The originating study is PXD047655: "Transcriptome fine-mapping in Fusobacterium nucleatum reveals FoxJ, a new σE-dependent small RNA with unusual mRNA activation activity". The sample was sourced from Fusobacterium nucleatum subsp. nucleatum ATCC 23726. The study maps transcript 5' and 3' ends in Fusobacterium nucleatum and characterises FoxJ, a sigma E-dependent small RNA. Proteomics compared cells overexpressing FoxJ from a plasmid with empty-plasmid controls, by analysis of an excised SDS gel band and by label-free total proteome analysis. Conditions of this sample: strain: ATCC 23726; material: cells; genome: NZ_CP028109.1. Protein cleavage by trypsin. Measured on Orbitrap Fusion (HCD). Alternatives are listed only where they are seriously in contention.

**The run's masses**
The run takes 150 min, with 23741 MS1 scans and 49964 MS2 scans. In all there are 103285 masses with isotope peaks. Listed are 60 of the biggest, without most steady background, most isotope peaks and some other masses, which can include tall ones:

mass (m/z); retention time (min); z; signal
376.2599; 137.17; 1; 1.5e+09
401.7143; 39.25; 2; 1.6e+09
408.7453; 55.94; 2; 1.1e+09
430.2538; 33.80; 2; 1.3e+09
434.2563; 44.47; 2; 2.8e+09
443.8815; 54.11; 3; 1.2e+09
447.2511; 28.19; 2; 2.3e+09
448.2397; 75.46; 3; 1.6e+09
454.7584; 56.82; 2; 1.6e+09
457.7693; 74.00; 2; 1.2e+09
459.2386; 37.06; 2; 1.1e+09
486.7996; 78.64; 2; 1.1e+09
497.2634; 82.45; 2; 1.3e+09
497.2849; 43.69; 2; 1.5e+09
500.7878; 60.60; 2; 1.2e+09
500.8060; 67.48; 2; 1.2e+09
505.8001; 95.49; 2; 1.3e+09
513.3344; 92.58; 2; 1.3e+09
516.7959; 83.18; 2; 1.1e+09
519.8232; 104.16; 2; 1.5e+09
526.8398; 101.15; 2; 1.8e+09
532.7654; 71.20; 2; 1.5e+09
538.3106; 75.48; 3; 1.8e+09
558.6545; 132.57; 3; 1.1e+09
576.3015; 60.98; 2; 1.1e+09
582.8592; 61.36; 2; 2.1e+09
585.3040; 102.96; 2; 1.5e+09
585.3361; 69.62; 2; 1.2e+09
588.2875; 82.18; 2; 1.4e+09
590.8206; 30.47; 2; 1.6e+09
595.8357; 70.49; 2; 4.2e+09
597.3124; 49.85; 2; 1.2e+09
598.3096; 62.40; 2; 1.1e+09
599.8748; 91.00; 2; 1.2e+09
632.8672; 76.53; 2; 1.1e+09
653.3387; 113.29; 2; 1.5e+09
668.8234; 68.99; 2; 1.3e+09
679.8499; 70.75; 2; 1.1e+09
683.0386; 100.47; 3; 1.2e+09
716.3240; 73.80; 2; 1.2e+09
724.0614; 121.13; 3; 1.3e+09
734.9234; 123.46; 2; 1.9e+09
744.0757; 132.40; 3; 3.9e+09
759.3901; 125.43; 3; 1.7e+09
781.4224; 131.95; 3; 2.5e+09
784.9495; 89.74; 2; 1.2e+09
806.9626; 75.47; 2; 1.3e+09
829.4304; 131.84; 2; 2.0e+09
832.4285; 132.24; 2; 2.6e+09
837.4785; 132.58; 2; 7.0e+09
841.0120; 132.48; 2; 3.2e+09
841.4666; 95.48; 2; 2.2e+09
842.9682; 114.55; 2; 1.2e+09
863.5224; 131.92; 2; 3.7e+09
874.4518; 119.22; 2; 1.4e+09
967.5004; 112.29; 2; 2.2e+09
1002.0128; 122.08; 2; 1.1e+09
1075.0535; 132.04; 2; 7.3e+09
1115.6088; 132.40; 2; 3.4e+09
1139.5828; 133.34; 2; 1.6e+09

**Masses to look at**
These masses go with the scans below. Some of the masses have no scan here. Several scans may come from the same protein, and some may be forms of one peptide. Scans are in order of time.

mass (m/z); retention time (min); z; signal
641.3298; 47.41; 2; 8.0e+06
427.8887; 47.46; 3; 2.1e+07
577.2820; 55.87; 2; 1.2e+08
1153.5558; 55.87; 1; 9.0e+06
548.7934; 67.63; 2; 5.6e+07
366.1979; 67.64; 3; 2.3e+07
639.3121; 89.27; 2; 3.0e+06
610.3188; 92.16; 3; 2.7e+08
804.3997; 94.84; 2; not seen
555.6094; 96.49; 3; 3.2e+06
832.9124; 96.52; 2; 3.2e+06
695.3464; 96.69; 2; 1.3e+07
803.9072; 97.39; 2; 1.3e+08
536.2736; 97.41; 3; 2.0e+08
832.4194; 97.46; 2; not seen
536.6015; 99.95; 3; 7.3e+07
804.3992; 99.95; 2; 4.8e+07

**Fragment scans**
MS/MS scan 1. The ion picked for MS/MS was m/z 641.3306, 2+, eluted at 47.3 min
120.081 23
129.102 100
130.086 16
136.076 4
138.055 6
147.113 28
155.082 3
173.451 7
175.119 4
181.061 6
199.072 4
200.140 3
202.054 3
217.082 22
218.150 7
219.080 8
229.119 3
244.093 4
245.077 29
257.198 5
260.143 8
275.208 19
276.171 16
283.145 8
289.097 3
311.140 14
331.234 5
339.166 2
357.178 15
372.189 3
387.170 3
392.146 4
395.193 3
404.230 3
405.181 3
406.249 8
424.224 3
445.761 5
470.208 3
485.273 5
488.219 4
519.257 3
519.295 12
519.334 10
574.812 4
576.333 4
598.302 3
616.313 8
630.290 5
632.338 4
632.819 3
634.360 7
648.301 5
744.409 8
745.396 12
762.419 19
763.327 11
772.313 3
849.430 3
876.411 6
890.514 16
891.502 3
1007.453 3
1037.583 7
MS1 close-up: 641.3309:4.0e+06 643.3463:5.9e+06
Proposed peptide: DEFKQDLMKK (confidence 99%)
From: UDP-N-acetylglucosamine 4,6-dehydratase (pseB, D5RFG3)
Identified fragments: {"147.113": "y1 +K", "275.208": "y2 +K", "406.249": "y3 +M", "519.334": "y4 +L", "634.360": "y5 +D", "762.419": "y6 +Q", "890.514": "y7 +K", "445.761": "y7++", "1037.583": "y8 +F", "519.295": "y8++", "245.077": "b2 +DE", "392.146": "b3 +F", "648.301": "b5 +KQ", "763.327": "b6 +D", "876.411": "b7 +L", "1007.453": "b8 +M", "129.102": "y1-H2O", "130.086": "y1-NH3", "257.198": "y2-H2O", "744.409": "y6-H2O", "745.396": "y6-NH3", "574.812": "y9-H2O++", "630.290": "b5-H2O", "217.082": "a2", "632.819": "p-NH3++", "229.119": "internal DL", "244.093": "internal QD", "260.143": "internal MK", "276.171": "internal FK", "357.178": "internal QDL", "372.189": "internal KQD", "404.230": "internal FKQ", "485.273": "internal KQDL", "488.219": "internal QDLM", "519.257": "internal FKQD", "120.081": "imm(F)"}

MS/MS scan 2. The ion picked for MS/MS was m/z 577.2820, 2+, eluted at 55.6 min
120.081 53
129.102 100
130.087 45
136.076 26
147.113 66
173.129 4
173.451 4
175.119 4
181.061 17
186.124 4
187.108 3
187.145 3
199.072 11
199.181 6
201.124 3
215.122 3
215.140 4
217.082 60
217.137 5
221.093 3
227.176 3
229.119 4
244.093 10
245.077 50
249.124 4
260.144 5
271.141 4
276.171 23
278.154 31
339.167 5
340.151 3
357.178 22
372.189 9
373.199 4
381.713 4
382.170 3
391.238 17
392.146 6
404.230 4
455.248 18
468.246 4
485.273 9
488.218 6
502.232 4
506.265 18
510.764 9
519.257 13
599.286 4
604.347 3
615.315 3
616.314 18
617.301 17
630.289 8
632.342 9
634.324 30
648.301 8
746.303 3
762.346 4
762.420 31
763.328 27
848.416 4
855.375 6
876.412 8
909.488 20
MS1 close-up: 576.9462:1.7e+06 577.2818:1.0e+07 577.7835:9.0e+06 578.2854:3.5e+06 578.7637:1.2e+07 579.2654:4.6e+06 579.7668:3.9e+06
Compared with scan 1, this peptide measures about 128.10 Da lighter. The peaks in common include scan 1's b2, b3, b5, b6, b7 and y1. Shifted by that mass: that scan's y3 to 278.154 (y2 here), y4 to 391.238 (y3 here), y5 to 506.265 (y4 here), y6 to 634.324 (y5 here), y7 to 762.420 (y6 here).
Proposed peptide: DEFKQDLMK (confidence 99%)
From: UDP-N-acetylglucosamine 4,6-dehydratase (pseB, D5RFG3)
Identified fragments: {"147.113": "y1 +K", "278.154": "y2 +M", "391.238": "y3 +L", "506.265": "y4 +D", "634.324": "y5 +Q", "762.420": "y6 +K", "381.713": "y6++", "909.488": "y7 +F", "455.248": "y7++", "245.077": "b2 +DE", "392.146": "b3 +F", "648.301": "b5 +KQ", "763.328": "b6 +D", "382.170": "b6++", "876.412": "b7 +L", "129.102": "y1-H2O", "130.087": "y1-NH3", "260.144": "y2-H2O", "616.314": "y5-H2O", "617.301": "y5-NH3", "373.199": "y6-NH3++", "510.764": "y8-H2O++", "502.232": "b4-H2O", "630.289": "b5-H2O", "746.303": "b6-NH3", "217.082": "a2", "848.416": "a7", "201.124": "internal DL-CO", "229.119": "internal DL", "244.093": "internal QD", "276.171": "internal FK", "357.178": "internal QDL", "372.189": "internal KQD", "404.230": "internal FKQ", "485.273": "internal KQDL", "488.218": "internal QDLM", "519.257": "internal FKQD", "120.081": "imm(F)"}

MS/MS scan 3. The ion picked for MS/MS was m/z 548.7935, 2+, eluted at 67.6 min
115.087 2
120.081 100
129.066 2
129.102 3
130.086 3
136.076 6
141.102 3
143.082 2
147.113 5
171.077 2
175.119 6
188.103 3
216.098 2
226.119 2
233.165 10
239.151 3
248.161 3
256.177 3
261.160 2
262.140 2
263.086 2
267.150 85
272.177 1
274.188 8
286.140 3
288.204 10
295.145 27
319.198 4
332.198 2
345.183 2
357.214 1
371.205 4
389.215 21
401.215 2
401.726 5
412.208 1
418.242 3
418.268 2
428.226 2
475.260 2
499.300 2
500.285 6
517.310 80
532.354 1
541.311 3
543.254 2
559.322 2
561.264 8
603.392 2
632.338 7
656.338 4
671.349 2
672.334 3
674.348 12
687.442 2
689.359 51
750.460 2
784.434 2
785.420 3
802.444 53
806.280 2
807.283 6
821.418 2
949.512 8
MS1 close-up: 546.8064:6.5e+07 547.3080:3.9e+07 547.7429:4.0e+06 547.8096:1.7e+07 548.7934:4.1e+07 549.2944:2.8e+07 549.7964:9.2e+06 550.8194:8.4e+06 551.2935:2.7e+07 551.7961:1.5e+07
Proposed peptide: FFIGDVRDK (confidence 99%)
From: UDP-N-acetylglucosamine 4,6-dehydratase (pseB, D5RFG3)
Identified fragments: {"147.113": "y1 +K", "262.140": "y2 +D", "418.242": "y3 +R", "517.310": "y4 +V", "632.338": "y5 +D", "689.359": "y6 +G", "345.183": "y6++", "802.444": "y7 +I", "401.726": "y7++", "949.512": "y8 +F", "475.260": "y8++", "295.145": "b2 +FF", "129.102": "y1-H2O", "130.086": "y1-NH3", "401.215": "y3-NH3", "499.300": "y4-H2O", "500.285": "y4-NH3", "671.349": "y6-H2O", "672.334": "y6-NH3", "784.434": "y7-H2O", "785.420": "y7-NH3", "267.150": "a2", "233.165": "internal FI-CO", "256.177": "internal VR", "261.160": "internal FI", "286.140": "internal IGD", "371.205": "internal DVR", "428.226": "internal GDVR", "120.081": "imm(F)"}

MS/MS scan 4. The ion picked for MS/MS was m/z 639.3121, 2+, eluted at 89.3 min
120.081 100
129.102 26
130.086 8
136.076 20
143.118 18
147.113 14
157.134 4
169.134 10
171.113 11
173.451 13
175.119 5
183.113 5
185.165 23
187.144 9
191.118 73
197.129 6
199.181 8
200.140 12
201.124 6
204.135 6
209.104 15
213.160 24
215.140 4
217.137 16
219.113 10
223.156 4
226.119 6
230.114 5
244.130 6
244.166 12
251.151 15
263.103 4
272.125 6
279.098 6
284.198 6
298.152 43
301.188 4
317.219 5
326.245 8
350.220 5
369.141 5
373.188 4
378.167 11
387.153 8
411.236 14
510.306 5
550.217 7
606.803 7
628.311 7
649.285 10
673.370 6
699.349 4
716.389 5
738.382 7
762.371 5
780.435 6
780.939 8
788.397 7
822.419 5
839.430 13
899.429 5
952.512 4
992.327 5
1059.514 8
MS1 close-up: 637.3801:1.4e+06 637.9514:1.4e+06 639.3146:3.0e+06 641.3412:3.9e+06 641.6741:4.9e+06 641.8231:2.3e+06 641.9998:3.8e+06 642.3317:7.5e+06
Proposed peptide: AFDGVDYVIHAA (confidence 99%)
From: UDP-N-acetylglucosamine 4,6-dehydratase (pseB, D5RFG3) (or a close relative)
Identified fragments: {"298.152": "y3 +HAA", "411.236": "y4 +I", "510.306": "y5 +V", "673.370": "y6 +Y", "788.397": "y7 +D", "1059.514": "y10 +DGV", "219.113": "b2 +AF", "191.118": "a2", "272.125": "internal DGV", "350.220": "internal VIH", "378.167": "internal VDY", "387.153": "internal DGVD", "120.081": "imm(F)", "136.076": "imm(Y)"}

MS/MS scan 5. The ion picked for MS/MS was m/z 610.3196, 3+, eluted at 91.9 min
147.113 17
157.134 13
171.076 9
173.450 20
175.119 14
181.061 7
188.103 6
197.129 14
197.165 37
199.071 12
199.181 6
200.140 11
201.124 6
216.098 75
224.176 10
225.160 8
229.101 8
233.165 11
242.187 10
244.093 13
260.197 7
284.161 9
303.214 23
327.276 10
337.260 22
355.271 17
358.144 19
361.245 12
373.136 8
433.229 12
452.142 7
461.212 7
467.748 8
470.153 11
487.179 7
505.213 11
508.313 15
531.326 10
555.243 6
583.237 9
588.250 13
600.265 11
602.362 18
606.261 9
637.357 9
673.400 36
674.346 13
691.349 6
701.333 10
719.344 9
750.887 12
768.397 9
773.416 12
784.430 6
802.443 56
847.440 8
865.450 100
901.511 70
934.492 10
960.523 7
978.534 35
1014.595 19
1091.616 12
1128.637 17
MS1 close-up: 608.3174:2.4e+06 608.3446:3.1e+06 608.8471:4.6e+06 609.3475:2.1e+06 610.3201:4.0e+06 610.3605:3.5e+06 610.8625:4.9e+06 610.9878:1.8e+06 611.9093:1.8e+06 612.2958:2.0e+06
Proposed peptide: TNIN[+0.9840]GAENIVEAAIDRK (confidence 95%)
From: UDP-N-acetylglucosamine 4,6-dehydratase (pseB, D5RFG3)
Identified fragments: {"147.113": "y1 +K", "303.214": "y2 +R", "531.326": "y4 +ID", "602.362": "y5 +A", "673.400": "y6 +A", "802.443": "y7 +E", "901.511": "y8 +V", "1014.595": "y9 +I", "1128.637": "y10 +N", "750.887": "y14++", "216.098": "b2 +TN", "784.430": "y7-H2O", "199.071": "b2-NH3", "555.243": "b6-NH3", "188.103": "a2", "244.093": "internal N[+0.9840]GA", "373.136": "internal N[+0.9840]GAE"}

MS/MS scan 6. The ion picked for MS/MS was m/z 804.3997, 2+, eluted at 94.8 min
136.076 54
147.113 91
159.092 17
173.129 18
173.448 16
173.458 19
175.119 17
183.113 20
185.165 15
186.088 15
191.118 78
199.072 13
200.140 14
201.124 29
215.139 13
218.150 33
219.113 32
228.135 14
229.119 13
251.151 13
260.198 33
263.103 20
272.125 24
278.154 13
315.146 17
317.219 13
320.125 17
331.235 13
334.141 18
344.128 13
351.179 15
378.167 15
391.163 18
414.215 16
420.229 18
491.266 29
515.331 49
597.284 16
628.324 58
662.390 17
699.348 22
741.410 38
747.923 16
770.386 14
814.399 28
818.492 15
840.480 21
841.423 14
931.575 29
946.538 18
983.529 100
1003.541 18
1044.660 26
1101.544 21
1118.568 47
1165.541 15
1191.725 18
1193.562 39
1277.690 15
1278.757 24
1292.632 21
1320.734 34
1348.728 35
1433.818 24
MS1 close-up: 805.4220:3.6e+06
Relative to scan 4, this peptide measures about 330.18 Da heavier. The peaks in common include scan 4's b2. Shifted by that mass: that scan's y3 to 628.324 (y6 here), y4 to 741.410 (y7 here), y5 to 840.480 (y8 here), y6 to 1003.541 (y9 here), y7 to 1118.568 (y10 here).
Proposed peptide: AFDGVDYVIHAAAMK (confidence 99%)
From: UDP-N-acetylglucosamine 4,6-dehydratase (pseB, D5RFG3) (or a close relative)
Identified fragments: {"147.113": "y1 +K", "278.154": "y2 +M", "420.229": "y4 +AA", "491.266": "y5 +A", "628.324": "y6 +H", "741.410": "y7 +I", "840.480": "y8 +V", "1003.541": "y9 +Y", "1118.568": "y10 +D", "219.113": "b2 +AF", "334.141": "b3 +D", "391.163": "b4 +G", "1101.544": "y10-NH3", "191.118": "a2", "272.125": "internal DGV", "320.125": "internal FDG", "351.179": "internal HAAA", "378.167": "internal VDY", "136.076": "imm(Y)"}
Likely co-fragmented peptide: LSESFILRPYAALK (2+, m/z 804.46): b2 201.124, y2 260.198, y3 331.235, y6 662.390, y7 818.492, y8 931.575, b8 946.538, y9 1044.660, y10 1191.725, b11 1277.690, y11 1278.757, b12 1348.728

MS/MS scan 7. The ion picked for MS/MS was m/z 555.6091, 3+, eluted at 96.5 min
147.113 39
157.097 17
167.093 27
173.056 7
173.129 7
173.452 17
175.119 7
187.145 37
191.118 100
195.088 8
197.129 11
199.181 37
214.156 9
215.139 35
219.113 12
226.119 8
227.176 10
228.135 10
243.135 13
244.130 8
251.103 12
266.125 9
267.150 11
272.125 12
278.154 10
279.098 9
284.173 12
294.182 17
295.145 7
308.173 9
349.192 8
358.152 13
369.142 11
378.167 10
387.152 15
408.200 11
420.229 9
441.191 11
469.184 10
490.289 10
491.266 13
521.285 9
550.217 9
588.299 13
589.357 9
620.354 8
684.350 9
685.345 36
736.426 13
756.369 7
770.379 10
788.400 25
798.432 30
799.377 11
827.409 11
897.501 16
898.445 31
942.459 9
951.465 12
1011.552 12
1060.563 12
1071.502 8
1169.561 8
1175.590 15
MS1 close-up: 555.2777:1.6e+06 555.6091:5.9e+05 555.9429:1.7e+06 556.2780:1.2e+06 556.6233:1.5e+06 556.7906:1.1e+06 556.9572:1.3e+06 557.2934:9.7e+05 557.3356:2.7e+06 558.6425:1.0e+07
Compared with scan 6, the neutral mass is about 57.02 Da heavier. Recurring here: that scan's b2, y1, y2, y4 and y5. Shifted by that mass: that scan's y6 to 685.345, y7 to 798.432, y8 to 897.501, y9 to 1060.563, y10 to 1175.590.
Proposed peptide: AFDGVDYVIH[+57.0215]AAAMK (confidence 90%)
From: UDP-N-acetylglucosamine 4,6-dehydratase (pseB, D5RFG3) (or a close relative)
Identified fragments: {"147.113": "y1 +K", "278.154": "y2 +M", "349.192": "y3 +A", "420.229": "y4 +A", "491.266": "y5 +A", "685.345": "y6 +H[+57.0215]", "798.432": "y7 +I", "897.501": "y8 +V", "1060.563": "y9 +Y", "1175.590": "y10 +D", "588.299": "y10++", "219.113": "b2 +AF", "191.118": "a2", "272.125": "internal DGV", "378.167": "internal VDY", "387.152": "internal DGVD", "408.200": "internal H[+57.0215]AAA"}

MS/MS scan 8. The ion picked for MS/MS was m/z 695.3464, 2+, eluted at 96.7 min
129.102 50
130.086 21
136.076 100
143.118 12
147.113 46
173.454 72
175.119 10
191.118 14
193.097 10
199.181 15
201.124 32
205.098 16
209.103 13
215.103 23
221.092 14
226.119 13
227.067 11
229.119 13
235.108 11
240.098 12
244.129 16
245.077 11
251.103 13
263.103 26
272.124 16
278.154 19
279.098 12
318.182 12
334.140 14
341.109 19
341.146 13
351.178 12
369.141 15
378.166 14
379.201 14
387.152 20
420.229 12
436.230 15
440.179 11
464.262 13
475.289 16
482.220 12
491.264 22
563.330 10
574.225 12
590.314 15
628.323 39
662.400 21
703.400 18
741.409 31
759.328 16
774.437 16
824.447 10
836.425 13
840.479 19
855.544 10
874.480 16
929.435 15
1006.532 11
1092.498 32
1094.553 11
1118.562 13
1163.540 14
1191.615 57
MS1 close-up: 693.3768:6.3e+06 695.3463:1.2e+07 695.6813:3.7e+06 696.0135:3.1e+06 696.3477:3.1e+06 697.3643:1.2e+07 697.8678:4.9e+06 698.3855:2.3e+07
Compared with scan 6, the neutral mass is about 218.11 Da lighter. Recurring here: scan 6's y1, y2, y4, y5, y6, y7, y8 and y10.
Proposed peptide: DGVDYVIHAAAMK (confidence 99%)
From: UDP-N-acetylglucosamine 4,6-dehydratase (pseB, D5RFG3) (or a close relative)
Identified fragments: {"147.113": "y1 +K", "278.154": "y2 +M", "420.229": "y4 +AA", "491.264": "y5 +A", "628.323": "y6 +H", "741.409": "y7 +I", "840.479": "y8 +V", "1118.562": "y10 +DY", "272.124": "b3 +DGV", "387.152": "b4 +D", "129.102": "y1-H2O", "130.086": "y1-NH3", "369.141": "b4-H2O", "244.129": "a3", "351.178": "internal HAAA", "378.166": "internal VDY", "136.076": "imm(Y)"}

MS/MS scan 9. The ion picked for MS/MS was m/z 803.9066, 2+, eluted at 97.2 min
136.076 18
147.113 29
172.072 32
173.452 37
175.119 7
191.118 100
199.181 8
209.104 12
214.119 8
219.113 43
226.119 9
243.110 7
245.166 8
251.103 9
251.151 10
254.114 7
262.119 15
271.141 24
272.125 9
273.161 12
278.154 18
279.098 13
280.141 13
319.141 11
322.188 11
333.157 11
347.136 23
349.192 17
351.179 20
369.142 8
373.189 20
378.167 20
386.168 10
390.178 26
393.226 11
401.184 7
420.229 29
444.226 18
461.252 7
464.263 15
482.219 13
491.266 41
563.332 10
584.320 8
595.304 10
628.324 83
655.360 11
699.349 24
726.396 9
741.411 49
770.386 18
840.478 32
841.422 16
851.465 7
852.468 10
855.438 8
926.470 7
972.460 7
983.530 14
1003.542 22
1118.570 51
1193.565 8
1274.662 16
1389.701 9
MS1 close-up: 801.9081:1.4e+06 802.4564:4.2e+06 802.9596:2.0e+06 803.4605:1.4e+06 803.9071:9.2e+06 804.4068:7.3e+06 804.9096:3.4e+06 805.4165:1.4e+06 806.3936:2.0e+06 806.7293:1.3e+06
Proposed peptide: AFNGVDYVIHAAAMK (confidence 99%)
From: UDP-N-acetylglucosamine 4,6-dehydratase (pseB, D5RFG3)
Identified fragments: {"147.113": "y1 +K", "278.154": "y2 +M", "349.192": "y3 +A", "420.229": "y4 +A", "491.266": "y5 +A", "628.324": "y6 +H", "741.411": "y7 +I", "840.478": "y8 +V", "1003.542": "y9 +Y", "1118.570": "y10 +D", "1274.662": "y12 +GV", "219.113": "b2 +AF", "333.157": "b3 +N", "390.178": "b4 +G", "191.118": "a2", "172.072": "internal NG", "209.104": "internal HA", "214.119": "internal AAA", "251.103": "internal DY-CO", "251.151": "internal IH", "262.119": "internal FN", "271.141": "internal NGV", "272.125": "internal GVD", "279.098": "internal DY", "280.141": "internal HAA", "319.141": "internal FNG", "322.188": "internal IHA", "351.179": "internal HAAA", "378.167": "internal VDY", "386.168": "internal NGVD", "393.226": "internal IHAA", "136.076": "imm(Y)"}

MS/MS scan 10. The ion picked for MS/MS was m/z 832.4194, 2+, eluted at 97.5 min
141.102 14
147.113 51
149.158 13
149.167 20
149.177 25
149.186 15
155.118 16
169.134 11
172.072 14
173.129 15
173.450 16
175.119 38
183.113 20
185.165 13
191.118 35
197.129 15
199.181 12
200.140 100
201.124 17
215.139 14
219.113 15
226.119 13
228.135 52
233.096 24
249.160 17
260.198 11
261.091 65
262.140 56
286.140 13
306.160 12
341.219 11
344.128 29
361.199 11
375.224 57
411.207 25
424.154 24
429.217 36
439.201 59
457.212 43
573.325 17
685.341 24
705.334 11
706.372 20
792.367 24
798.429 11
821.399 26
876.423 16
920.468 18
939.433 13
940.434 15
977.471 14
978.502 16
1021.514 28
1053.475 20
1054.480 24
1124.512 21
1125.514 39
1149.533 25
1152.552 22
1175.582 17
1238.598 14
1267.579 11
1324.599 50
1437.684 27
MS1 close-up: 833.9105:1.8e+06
Proposed peptide: AFNGVDYVIH[+57.0215]AAAMK (confidence 35%)
From: UDP-N-acetylglucosamine 4,6-dehydratase (pseB, D5RFG3), if the peptide is right
Identified fragments: {"147.113": "y1 +K", "685.341": "y6", "798.429": "y7 +I", "1175.582": "y10 +DYV", "219.113": "b2 +AF", "191.118": "a2"}

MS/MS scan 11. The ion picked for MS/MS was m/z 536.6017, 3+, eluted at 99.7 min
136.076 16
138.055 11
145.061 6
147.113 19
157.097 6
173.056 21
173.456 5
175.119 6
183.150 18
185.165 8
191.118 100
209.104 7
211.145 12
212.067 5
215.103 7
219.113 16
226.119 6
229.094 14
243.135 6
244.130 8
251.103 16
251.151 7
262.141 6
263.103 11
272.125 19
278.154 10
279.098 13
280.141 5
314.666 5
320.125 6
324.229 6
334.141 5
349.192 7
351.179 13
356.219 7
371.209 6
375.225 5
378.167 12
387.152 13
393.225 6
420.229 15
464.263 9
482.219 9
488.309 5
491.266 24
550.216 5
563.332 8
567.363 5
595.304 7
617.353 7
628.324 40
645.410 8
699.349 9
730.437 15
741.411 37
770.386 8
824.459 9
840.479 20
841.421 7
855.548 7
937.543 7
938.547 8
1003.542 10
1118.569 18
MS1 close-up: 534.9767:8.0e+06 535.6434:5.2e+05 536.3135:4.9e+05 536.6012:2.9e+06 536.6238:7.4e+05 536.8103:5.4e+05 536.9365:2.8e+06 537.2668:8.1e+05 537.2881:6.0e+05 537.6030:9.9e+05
Same neutral mass as scan 6, in a different charge state, but 5 min later. Shared peaks include that scan's y2, y4, y5, y6, y7, y8, y9 and y10.
Proposed peptide: AFDGVDYVIHAAAMK (confidence 99%)
From: UDP-N-acetylglucosamine 4,6-dehydratase (pseB, D5RFG3) (or a close relative)
Identified fragments: {"147.113": "y1 +K", "278.154": "y2 +M", "349.192": "y3 +A", "420.229": "y4 +A", "491.266": "y5 +A", "628.324": "y6 +H", "314.666": "y6++", "741.411": "y7 +I", "371.209": "y7++", "840.479": "y8 +V", "1003.542": "y9 +Y", "1118.569": "y10 +D", "219.113": "b2 +AF", "334.141": "b3 +D", "191.118": "a2", "145.061": "internal DG-CO", "157.097": "internal GV", "173.056": "internal DG", "209.104": "internal HA", "215.103": "internal VD", "251.103": "internal DY-CO", "251.151": "internal IH", "263.103": "internal FD", "272.125": "internal DGV", "279.098": "internal DY", "280.141": "internal HAA", "320.125": "internal FDG", "351.179": "internal HAAA", "378.167": "internal VDY", "387.152": "internal DGVD", "393.225": "internal IHAA", "136.076": "imm(Y)"}
Likely co-fragmented peptide: NNILELIDK (2+, m/z 536.31): b2 229.094, y2 262.141, y3 375.225, y4 488.309, y5 617.353, y6 730.437

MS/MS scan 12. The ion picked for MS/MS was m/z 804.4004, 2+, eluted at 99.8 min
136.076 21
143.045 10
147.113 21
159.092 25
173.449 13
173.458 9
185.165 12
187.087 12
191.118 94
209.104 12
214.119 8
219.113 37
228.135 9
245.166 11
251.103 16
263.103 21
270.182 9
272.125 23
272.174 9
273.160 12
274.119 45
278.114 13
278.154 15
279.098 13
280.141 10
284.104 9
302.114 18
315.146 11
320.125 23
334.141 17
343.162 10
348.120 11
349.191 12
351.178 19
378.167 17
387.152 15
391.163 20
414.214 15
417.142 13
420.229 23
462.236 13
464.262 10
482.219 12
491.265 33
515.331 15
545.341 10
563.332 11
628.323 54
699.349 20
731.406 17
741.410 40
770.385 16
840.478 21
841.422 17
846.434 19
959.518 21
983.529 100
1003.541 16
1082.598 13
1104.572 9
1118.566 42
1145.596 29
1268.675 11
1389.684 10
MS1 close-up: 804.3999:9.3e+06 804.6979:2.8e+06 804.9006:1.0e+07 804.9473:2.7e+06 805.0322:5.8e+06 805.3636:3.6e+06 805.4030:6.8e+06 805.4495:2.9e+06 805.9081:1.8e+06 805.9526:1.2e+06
The same precursor as scan 6, but 5 min later. The peaks in common include scan 6's y2, y4, y5, y6, y7, y8, y9 and y10.
Proposed peptide: AFDGVDYVIHAAAMK (confidence 99%)
From: UDP-N-acetylglucosamine 4,6-dehydratase (pseB, D5RFG3) (or a close relative)
Identified fragments: {"147.113": "y1 +K", "278.154": "y2 +M", "349.191": "y3 +A", "420.229": "y4 +A", "491.265": "y5 +A", "628.323": "y6 +H", "741.410": "y7 +I", "840.478": "y8 +V", "1003.541": "y9 +Y", "1118.566": "y10 +D", "1389.684": "y13 +DGV", "219.113": "b2 +AF", "334.141": "b3 +D", "391.163": "b4 +G", "191.118": "a2", "214.119": "internal AAA", "272.125": "internal DGV", "280.141": "internal HAA", "320.125": "internal FDG", "351.178": "internal HAAA", "378.167": "internal VDY", "387.152": "internal DGVD", "136.076": "imm(Y)"}

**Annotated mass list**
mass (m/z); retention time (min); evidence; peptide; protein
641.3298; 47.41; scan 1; DEFKQDLMKK; pseB
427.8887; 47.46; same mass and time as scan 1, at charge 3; DEFKQDLMKK; pseB
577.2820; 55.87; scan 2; DEFKQDLMK; pseB
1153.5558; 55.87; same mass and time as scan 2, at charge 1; DEFKQDLMK; pseB
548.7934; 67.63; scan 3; FFIGDVRDK; pseB
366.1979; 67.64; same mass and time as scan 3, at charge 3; FFIGDVRDK; pseB
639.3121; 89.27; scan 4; AFDGVDYVIHAA; pseB (or a close relative)
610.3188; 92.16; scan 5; TNIN[+0.9840]GAENIVEAAIDRK; pseB
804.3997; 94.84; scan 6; AFDGVDYVIHAAAMK; pseB (or a close relative)
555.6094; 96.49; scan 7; AFDGVDYVIH[+57.0215]AAAMK; pseB (or a close relative)
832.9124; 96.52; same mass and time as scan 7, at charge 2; AFDGVDYVIH[+57.0215]AAAMK; pseB (or a close relative)
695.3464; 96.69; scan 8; DGVDYVIHAAAMK; pseB (or a close relative)
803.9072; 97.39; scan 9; AFNGVDYVIHAAAMK; pseB
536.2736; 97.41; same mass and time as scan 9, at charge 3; AFNGVDYVIHAAAMK; pseB
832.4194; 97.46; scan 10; AFNGVDYVIH[+57.0215]AAAMK (only a guess); pseB, if the peptide is right
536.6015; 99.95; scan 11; AFDGVDYVIHAAAMK; pseB (or a close relative)
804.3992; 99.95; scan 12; AFDGVDYVIHAAAMK; pseB (or a close relative)

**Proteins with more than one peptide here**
- Scans 1, 2, 3, 4, 5, 6, 7, 8, 9, 11 and 12: 8 peptides of UDP-N-acetylglucosamine 4,6-dehydratase (pseB, D5RFG3). These scans cover residues 39-48, 64-72, 78-92 and 107-123 of its 336 residues. 3 of the peptides could also come from a close relative. Scan 10 may belong here too.